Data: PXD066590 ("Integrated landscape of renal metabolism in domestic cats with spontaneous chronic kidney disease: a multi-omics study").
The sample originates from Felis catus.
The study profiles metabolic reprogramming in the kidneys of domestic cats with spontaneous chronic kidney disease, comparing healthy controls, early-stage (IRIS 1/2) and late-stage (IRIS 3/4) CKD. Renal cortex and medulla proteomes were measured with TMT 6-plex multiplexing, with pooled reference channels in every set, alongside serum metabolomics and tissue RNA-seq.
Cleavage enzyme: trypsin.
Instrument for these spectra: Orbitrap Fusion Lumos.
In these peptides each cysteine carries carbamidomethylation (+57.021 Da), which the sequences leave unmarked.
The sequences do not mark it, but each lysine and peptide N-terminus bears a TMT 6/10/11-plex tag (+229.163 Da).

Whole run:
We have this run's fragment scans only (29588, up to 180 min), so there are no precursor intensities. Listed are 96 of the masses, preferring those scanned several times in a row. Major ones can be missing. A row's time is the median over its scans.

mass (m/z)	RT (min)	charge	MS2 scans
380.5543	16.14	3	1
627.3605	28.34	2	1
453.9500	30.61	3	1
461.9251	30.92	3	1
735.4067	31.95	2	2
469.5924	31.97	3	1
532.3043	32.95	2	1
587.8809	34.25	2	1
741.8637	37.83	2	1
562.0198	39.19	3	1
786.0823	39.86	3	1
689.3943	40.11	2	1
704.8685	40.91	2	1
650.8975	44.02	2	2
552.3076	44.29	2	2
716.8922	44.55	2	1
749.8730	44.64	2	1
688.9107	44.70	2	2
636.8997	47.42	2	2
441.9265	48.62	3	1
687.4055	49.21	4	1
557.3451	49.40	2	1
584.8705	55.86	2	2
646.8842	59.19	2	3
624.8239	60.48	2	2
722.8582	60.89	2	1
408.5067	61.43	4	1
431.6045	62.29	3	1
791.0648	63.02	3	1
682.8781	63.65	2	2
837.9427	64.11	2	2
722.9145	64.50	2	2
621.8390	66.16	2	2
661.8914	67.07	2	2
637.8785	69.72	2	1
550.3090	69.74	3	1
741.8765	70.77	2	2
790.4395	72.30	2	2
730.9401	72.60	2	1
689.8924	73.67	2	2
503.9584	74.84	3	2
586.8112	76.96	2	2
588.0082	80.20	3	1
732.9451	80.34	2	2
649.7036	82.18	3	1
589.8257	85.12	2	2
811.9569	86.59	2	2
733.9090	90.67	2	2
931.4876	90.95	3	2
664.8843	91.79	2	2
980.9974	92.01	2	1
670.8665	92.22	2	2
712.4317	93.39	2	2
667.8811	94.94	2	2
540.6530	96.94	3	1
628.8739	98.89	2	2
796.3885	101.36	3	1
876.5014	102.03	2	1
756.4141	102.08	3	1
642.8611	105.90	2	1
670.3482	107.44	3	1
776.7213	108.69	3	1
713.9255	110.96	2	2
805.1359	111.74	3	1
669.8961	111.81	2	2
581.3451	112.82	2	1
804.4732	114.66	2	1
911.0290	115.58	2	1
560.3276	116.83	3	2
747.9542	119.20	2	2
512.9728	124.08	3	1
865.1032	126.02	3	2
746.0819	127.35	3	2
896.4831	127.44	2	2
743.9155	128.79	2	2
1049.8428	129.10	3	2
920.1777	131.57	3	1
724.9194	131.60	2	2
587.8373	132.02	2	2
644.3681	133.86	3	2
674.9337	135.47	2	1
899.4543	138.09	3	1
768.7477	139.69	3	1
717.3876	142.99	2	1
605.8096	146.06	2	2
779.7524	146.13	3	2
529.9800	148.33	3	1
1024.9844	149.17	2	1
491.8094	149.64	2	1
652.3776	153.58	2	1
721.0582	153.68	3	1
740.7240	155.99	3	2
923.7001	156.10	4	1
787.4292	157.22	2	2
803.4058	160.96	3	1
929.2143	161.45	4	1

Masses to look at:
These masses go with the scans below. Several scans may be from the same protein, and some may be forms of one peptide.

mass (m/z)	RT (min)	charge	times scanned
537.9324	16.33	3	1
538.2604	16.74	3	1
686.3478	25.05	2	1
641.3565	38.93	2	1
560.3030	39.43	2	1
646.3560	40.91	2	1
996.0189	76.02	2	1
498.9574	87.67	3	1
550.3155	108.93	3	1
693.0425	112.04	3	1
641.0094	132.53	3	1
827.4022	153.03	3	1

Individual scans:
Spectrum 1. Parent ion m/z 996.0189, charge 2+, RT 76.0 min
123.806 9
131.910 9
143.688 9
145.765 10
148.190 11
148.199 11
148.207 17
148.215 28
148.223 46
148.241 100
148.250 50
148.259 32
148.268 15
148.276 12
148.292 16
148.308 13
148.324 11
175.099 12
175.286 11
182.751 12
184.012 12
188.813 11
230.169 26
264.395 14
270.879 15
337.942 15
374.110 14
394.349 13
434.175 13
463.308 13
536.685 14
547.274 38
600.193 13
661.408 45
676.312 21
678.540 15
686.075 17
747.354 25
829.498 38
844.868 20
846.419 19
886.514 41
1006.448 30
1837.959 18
Leading candidate: MADEAVCVGPAPTSK, high
Ions assigned:
230.169	whole tag
463.308	y2
547.274	b3
661.408	y4
676.312	b4
747.354	b5
829.498	y6
846.419	b6
886.514	y7
1006.448	b7

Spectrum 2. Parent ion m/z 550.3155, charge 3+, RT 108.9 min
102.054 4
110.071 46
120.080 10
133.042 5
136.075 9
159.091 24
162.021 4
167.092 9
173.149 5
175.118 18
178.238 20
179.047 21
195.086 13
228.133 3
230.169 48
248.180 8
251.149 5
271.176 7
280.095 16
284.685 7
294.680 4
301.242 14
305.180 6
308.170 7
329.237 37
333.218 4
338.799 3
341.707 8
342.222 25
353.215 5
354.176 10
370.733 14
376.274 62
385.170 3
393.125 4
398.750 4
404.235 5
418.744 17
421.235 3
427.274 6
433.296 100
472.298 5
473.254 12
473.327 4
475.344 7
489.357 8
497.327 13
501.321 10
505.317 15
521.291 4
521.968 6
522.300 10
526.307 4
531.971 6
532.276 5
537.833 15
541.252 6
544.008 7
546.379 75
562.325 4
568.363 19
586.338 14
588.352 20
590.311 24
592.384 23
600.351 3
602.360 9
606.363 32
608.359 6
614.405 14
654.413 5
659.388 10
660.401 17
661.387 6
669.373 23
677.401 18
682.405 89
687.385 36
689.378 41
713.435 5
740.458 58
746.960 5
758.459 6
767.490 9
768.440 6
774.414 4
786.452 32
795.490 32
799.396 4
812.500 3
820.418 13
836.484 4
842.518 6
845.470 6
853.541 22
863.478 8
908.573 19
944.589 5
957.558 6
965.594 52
Leading candidate: NEITVWATEK, high
Ions assigned:
102.054	imm E
159.091	imm W
230.169	whole tag
294.680	y3-H2O^2
376.274	y1
473.254	b2
505.317	y2
586.338	b3
588.352	y3-H2O
606.363	y3
659.388	y4-H2O
669.373	b4-H2O
677.401	y4
687.385	b4
758.459	a5
768.440	b5-H2O
786.452	b5
845.470	y5-H2O
863.478	y5

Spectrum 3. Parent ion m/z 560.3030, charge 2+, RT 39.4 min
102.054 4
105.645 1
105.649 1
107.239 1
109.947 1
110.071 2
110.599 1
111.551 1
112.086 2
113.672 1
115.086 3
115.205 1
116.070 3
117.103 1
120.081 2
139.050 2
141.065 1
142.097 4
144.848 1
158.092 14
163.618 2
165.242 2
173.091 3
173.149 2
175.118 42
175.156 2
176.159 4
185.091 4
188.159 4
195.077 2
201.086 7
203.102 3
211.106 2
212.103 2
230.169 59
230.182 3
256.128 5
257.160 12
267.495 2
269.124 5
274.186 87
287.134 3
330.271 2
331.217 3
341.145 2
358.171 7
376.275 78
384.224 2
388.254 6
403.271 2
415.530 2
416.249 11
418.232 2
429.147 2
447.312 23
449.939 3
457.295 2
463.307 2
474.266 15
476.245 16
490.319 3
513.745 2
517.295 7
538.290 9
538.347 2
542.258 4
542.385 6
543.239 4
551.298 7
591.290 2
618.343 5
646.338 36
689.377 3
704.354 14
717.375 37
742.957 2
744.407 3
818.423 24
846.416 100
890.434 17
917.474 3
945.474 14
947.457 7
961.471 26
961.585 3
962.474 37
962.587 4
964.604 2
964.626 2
Leading candidate: WTEAEVR, high
Ions assigned:
102.054	imm E
112.086	imm R-NH3
158.092	y1-NH3
173.091	internal EA-CO
175.118	y1
201.086	internal EA
230.169	whole tag
257.160	y2-NH3
274.186	y2
388.254	a1
416.249	b1
474.266	y4
517.295	b2
551.298	p-H2O^2
618.343	a3
646.338	b3
689.377	a4
704.354	y6
717.375	b4
818.423	a5
846.416	b5

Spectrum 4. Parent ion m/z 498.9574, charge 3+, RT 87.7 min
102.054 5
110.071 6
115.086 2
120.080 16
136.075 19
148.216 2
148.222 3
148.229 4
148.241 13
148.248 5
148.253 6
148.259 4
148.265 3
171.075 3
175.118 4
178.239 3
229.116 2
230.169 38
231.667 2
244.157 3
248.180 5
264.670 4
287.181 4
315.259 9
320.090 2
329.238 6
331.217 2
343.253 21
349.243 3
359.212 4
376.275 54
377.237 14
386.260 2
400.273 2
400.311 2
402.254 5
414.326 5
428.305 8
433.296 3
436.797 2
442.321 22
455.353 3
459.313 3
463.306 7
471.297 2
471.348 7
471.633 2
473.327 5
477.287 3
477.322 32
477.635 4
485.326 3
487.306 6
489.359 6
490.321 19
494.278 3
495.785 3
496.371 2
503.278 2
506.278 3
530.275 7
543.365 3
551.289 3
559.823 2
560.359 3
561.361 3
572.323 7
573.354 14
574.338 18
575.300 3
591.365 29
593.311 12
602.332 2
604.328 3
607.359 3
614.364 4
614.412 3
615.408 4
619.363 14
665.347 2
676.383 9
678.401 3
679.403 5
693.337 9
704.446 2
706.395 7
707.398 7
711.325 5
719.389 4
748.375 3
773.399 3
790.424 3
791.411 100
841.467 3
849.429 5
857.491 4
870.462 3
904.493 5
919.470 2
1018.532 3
Leading candidate: FIEGDINTK, high
Ions assigned:
102.054	imm E
120.080	imm F
229.116	internal DI
230.169	whole tag
287.181	y3-H2O^2
349.243	a1
376.275	y1
377.237	b1
459.313	y2-H2O
477.322	y2
490.321	b2
573.354	y3-H2O
574.338	y3-NH3
591.365	y3
619.363	b3
676.383	b4
704.446	y4
773.399	b5-H2O
791.411	b5
904.493	b6
1018.532	b7

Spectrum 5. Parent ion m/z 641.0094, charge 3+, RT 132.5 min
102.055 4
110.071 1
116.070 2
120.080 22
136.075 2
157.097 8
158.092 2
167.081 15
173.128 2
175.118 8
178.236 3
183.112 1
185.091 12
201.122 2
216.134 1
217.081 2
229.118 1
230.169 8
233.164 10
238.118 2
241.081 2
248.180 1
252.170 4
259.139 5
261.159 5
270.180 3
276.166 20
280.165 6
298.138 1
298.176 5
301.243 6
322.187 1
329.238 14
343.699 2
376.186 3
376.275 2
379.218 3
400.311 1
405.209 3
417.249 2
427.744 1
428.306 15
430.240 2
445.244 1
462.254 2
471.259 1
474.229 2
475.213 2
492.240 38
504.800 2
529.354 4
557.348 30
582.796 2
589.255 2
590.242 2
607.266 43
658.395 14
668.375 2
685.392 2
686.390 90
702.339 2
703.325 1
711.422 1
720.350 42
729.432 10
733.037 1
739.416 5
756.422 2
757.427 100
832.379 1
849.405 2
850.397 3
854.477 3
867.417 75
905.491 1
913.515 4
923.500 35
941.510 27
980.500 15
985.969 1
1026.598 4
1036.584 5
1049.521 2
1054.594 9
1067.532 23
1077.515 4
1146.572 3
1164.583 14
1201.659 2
Leading candidate: VVEEAPSIFLDSETR, high
Ions assigned:
102.055	imm E
120.080	imm F
157.097	internal PS-CO
158.092	y1-NH3
167.081	internal PS-H2O
173.128	internal SI-CO
175.118	y1
183.112	internal SI-H2O
185.091	internal PS
201.122	internal SI
217.081	internal SE
229.118	internal VE
230.169	whole tag
233.164	internal IF-CO
259.139	y2-NH3
261.159	internal IF
276.166	y2
280.165	internal PSI-H2O
298.138	internal EAP
298.176	internal PSI
301.243	a1
329.238	b1
376.186	internal FLD
400.311	a2
405.209	y3
428.306	b2
445.244	internal PSIF
474.229	y4-H2O
475.213	y4-NH3
492.240	y4
529.354	a3
557.348	b3
582.796	y10^2
589.255	y5-H2O
590.242	y5-NH3
607.266	y5
658.395	a4
668.375	b4-H2O
686.390	b4
702.339	y6-H2O
703.325	y6-NH3
720.350	y6
729.432	a5
739.416	b5-H2O
757.427	b5
849.405	y7-H2O
850.397	y7-NH3
854.477	b6
867.417	y7
913.515	a7
923.500	b7-H2O
941.510	b7
980.500	y8
1026.598	a8
1036.584	b8-H2O
1049.521	y9-H2O
1054.594	b8
1067.532	y9
1146.572	y10-H2O
1164.583	y10
1201.659	b9

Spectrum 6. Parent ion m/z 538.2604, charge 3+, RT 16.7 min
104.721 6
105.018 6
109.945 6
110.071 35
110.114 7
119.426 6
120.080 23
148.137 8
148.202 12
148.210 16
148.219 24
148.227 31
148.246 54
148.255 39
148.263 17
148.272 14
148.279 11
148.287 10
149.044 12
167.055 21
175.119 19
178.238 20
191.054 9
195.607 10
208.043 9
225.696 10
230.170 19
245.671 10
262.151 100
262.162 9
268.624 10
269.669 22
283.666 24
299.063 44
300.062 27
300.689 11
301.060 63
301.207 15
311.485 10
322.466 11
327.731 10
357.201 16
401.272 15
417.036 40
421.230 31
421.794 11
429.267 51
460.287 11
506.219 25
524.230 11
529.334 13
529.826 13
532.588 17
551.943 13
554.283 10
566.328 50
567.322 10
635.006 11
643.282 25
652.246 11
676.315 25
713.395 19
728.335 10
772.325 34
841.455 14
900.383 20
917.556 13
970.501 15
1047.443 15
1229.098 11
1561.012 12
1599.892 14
Leading candidate: AQHFQEHEN(deam)SR, high
Ions assigned:
110.071	imm H
120.080	imm F
175.119	y1
230.170	whole tag
262.151	y2
283.666	b3^2
301.207	b1
357.201	b4^2
401.272	a2
421.230	b5^2
429.267	b2
506.219	y4
524.230	y8^2
532.588	p-NH3^3
554.283	b7^2
566.328	b3
643.282	y5
676.315	b9^2
713.395	b4
772.325	y6
841.455	b5
900.383	y7
970.501	b6
1047.443	y8

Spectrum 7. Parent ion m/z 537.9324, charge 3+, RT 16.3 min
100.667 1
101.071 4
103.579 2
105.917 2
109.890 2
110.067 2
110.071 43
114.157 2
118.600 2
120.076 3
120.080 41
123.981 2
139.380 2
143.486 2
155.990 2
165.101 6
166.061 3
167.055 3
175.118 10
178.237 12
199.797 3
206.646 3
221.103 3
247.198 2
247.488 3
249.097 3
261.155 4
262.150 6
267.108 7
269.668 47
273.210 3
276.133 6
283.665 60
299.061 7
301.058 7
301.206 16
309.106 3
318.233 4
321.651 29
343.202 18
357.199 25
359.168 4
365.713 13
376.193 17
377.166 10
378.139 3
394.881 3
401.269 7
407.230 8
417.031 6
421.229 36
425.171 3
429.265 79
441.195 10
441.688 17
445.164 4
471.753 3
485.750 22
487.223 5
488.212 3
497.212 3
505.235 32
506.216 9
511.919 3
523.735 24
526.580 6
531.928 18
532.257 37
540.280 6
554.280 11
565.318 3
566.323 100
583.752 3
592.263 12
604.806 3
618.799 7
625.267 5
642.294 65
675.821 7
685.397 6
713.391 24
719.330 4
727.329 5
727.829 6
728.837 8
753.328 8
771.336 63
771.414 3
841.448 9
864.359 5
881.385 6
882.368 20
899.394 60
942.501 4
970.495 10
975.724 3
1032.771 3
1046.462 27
Against scan 6, the neutral mass is about 0.98 Da lighter. Shared peaks include scan 6's b4, b4^2, b5, b5^2, b6, b7^2, y1 and y2. Shifted by that mass, divided by the ion's charge: scan 6's b9^2 to 675.821, y4 to 505.235, y5 to 642.294, y6 to 771.336, y7 to 899.394.
Leading candidate: AQHFQEHENSR, high
Ions assigned:
101.071	imm Q
110.071	imm H
120.080	imm F
175.118	y1
249.097	internal EH-H2O
262.150	y2
267.108	internal EH
273.210	a1
276.133	internal FQ
283.665	b3^2
301.206	b1
321.651	y5^2
357.199	b4^2
359.168	y3-NH3
376.193	y3
377.166	y6-H2O^2
401.269	a2
421.229	b5^2
429.265	b2
441.195	y7-H2O^2
441.688	y7-NH3^2
485.750	b6^2
487.223	y4-H2O
488.212	y4-NH3
505.235	y4
523.735	y8^2
531.928	p-H2O^3
532.257	p-NH3^3
554.280	b7^2
566.323	b3
583.752	y9-NH3^2
592.263	y9^2
618.799	b8^2
625.267	y5-NH3
642.294	y5
675.821	b9^2
685.397	a4
713.391	b4
753.328	y6-H2O
771.336	y6
841.448	b5
881.385	y7-H2O
882.368	y7-NH3
899.394	y7
942.501	a6
970.495	b6
1046.462	y8

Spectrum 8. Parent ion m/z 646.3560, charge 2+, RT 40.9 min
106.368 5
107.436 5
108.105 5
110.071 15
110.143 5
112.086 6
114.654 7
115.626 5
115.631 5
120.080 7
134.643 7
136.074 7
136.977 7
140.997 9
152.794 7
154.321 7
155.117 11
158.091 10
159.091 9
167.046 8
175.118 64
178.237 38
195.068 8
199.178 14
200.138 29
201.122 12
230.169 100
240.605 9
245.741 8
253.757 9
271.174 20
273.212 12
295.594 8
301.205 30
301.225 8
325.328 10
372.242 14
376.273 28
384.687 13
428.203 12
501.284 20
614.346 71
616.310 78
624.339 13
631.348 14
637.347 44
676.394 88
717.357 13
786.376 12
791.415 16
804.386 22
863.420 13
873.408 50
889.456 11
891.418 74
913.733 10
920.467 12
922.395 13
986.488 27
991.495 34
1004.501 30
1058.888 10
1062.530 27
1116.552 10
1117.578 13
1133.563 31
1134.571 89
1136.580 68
Leading candidate: AAEDTSSILR, high
Ions assigned:
112.086	imm R-NH3
158.091	y1-NH3
175.118	y1
201.122	internal SI
230.169	whole tag
271.174	y2-NH3
273.212	a1
301.205	b1
372.242	b2
501.284	b3
616.310	b4
637.347	p-H2O^2
676.394	y6
717.357	b5
786.376	b6-H2O
791.415	y7
804.386	b6
863.420	a7
873.408	b7-H2O
891.418	b7
920.467	y8
986.488	b8-H2O
991.495	y9
1004.501	b8
1117.578	b9

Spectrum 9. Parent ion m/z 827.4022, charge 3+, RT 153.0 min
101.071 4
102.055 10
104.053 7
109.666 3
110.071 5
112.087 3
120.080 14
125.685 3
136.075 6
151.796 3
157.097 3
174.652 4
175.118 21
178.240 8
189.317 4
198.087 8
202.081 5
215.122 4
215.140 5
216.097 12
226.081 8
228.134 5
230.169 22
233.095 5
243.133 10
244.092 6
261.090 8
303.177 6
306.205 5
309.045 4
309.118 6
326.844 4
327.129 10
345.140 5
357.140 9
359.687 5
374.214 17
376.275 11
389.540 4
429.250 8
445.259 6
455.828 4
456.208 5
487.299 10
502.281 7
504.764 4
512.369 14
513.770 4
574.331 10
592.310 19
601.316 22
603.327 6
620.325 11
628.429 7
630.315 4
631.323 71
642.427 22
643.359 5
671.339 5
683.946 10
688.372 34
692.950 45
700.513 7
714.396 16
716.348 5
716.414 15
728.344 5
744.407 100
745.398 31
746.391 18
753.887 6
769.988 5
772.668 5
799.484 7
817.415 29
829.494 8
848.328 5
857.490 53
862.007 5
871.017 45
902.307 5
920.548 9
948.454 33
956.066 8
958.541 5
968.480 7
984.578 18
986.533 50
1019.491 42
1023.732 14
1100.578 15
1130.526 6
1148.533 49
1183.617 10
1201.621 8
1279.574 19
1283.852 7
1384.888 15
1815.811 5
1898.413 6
Leading candidate: AGSGELLENTMEAMENSLAQR, high
Ions assigned:
101.071	imm Q
102.055	imm E
104.053	imm M
112.087	imm R-NH3
175.118	y1
198.087	internal NT-H2O
202.081	internal NS
215.140	internal EL-CO
216.097	internal NT
226.081	internal EN-H2O
230.169	whole tag
233.095	internal TM
243.133	internal EL
244.092	internal EN
261.090	internal ME
303.177	y2
327.129	internal ENT-H2O
345.140	internal ENT
374.214	y3
445.259	b3
487.299	y4
502.281	b4
574.331	y5
603.327	a5
631.323	b5
671.339	y6-NH3
688.372	y6
716.414	a6
744.407	b6
817.415	y7
829.494	a7
857.490	b7
948.454	y8
958.541	a8
986.533	b8
1019.491	y9
1100.578	b9
1130.526	y10-H2O
1148.533	y10
1183.617	b10-H2O
1201.621	b10
1279.574	y11

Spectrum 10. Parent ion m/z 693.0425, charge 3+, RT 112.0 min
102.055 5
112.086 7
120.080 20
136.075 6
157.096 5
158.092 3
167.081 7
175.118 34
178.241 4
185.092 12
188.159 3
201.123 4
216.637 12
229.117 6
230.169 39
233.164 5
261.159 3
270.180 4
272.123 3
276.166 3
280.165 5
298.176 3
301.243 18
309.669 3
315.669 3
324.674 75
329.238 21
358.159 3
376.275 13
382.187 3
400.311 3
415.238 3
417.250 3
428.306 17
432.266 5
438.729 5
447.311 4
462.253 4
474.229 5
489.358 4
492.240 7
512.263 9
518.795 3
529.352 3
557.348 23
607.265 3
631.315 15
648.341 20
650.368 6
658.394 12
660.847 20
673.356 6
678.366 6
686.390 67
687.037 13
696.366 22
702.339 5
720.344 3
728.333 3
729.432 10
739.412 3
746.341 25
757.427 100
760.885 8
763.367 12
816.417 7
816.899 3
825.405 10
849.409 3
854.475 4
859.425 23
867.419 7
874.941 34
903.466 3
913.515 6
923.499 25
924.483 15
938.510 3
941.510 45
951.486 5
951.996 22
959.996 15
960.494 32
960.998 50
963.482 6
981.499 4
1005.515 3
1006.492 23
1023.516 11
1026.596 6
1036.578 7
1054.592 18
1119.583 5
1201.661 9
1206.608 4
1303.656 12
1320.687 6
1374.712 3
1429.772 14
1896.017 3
Compared with scan 5, this peptide measures about 156.10 Da heavier. Shared peaks include that scan's b3, b4, b5, b6, b7, b8, b9 and y1. Moved by the same mass: scan 5's y2 to 432.266 (y3 here), y4 to 648.341 (y5 here), y5 to 763.367 (y6 here), y7 to 1023.516 (y8 here), y10 to 1320.687 (y11 here).
Leading candidate: VVEEAPSIFLDSETRR, high
Ions assigned:
102.055	imm E
112.086	imm R-NH3
120.080	imm F
157.096	internal PS-CO
158.092	y1-NH3
167.081	internal PS-H2O
175.118	y1
185.092	internal PS
201.123	internal SI
216.637	y3^2
229.117	internal VE
230.169	whole tag
233.164	internal IF-CO
261.159	internal IF
280.165	internal PSI-H2O
298.176	internal PSI
301.243	a1
315.669	y5-H2O^2
324.674	y5^2
329.238	b1
358.159	internal VEE
382.187	y6^2
400.311	a2
415.238	y3-NH3
428.306	b2
432.266	y3
438.729	y7^2
474.229	internal SETR
512.263	y8^2
529.352	a3
557.348	b3
631.315	y5-NH3
648.341	y5
658.394	a4
660.847	y11^2
673.356	internal PSIFLD
686.390	b4
687.037	p-H2O^3
696.366	y12^2
729.432	a5
739.412	b5-H2O
746.341	y6-NH3
757.427	b5
760.885	y13^2
763.367	y6
816.899	y14-NH3^2
825.405	y14^2
854.475	b6
859.425	y7-NH3
874.941	y15^2
913.515	a7
923.499	b7-H2O
941.510	b7
951.996	b15^2
1005.515	y8-H2O
1006.492	y8-NH3
1023.516	y8
1026.596	a8
1036.578	b8-H2O
1054.592	b8
1119.583	y9-NH3
1201.661	b9
1206.608	y10-NH3
1303.656	y11-NH3
1320.687	y11
1429.772	b11

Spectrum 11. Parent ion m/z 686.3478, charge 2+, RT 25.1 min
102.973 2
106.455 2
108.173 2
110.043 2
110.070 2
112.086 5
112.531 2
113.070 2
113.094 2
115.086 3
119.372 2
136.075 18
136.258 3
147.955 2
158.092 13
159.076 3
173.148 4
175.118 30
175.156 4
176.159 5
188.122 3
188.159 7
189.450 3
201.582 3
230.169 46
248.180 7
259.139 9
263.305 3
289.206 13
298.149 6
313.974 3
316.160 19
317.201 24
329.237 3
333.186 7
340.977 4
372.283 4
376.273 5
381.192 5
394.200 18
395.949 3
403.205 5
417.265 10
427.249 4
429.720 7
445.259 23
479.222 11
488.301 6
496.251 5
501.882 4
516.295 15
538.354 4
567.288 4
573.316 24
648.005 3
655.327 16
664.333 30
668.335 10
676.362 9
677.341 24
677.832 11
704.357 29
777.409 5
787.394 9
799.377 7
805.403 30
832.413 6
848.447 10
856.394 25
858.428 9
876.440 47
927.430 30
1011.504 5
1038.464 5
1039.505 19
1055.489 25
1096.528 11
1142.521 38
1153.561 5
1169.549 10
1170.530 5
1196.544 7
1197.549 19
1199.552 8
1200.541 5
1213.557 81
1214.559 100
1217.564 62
Leading candidate: SQAGMTAYGTR, high
Ions assigned:
112.086	imm R-NH3
136.075	imm Y
158.092	y1-NH3
159.076	internal GT
175.118	y1
230.169	whole tag
259.139	y2-NH3
289.206	a1
316.160	y3-NH3
317.201	b1
333.186	y3
417.265	a2
427.249	b2-H2O
445.259	b2
479.222	y4-NH3
488.301	a3
496.251	y4
516.295	b3
567.288	y5
573.316	b4
668.335	y6
676.362	a5
677.341	p-H2O^2
677.832	p-NH3^2
704.357	b5
777.409	a6
787.394	b6-H2O
799.377	y7
805.403	b6
848.447	a7
856.394	y8
858.428	b7-H2O
876.440	b7
927.430	y9
1011.504	a8
1038.464	y10-NH3
1039.505	b8
1055.489	y10
1096.528	b9

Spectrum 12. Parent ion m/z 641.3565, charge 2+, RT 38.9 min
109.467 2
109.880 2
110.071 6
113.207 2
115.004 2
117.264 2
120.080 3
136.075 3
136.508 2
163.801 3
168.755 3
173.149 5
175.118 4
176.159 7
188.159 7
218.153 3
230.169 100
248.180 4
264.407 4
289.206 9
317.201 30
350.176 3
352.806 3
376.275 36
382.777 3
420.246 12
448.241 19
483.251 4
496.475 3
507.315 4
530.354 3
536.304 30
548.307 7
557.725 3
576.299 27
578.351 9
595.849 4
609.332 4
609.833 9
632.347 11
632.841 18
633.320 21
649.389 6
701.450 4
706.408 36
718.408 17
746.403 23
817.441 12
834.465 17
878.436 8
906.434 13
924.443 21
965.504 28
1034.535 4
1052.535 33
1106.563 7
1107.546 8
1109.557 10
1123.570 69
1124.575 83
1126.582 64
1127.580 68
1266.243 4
Leading candidate: SMAINCK, low or SMANICK, very low
The order of two neighbouring residues is in doubt.
Ions assigned (top candidate):
230.169	whole tag
289.206	a1
317.201	b1
376.275	y1
420.246	a2
448.241	b2
536.304	y2
632.347	p-H2O^2
632.841	p-NH3^2
633.320	y3-NH3
718.408	a5
746.403	b5
817.441	y5-NH3
834.465	y5
878.436	a6
906.434	b6
965.504	y6

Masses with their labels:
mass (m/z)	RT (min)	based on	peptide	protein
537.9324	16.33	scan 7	AQHFQEHENSR	PCCA
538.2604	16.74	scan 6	AQHFQEHEN(deam)SR	PCCA
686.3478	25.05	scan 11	SQAGMTAYGTR	CNN3
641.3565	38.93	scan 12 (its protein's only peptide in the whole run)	SMAINCK (uncertain)	TTN, if the peptide is right (rests on one peptide)
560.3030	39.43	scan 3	WTEAEVR	DPEP1
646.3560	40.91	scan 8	AAEDTSSILR	PCCA
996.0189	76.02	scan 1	MADEAVCVGPAPTSK	PCCA
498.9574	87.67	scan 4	FIEGDINTK	PCCA
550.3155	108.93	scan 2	NEITVWATEK	TRIB1
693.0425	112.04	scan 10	VVEEAPSIFLDSETRR	PCCA
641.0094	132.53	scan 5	VVEEAPSIFLDSETR	PCCA
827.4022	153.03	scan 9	AGSGELLENTMEAMENSLAQR	TRIB1

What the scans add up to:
- Scans 1, 4, 5, 6, 7, 8 and 10: 6 peptides of Propionyl-CoA carboxylase alpha chain, mitochondrial (PCCA, A0ABI7WMA6). These scans cover residues 109-123, 303-318, 498-506, 544-554 and 660-669 of its 734 residues.
- Scans 2 and 9: 2 peptides of GP-PDE domain-containing protein (TRIB1, A0ABI7ZV15). These scans cover residues 46-66 and 172-181 of its 318 residues.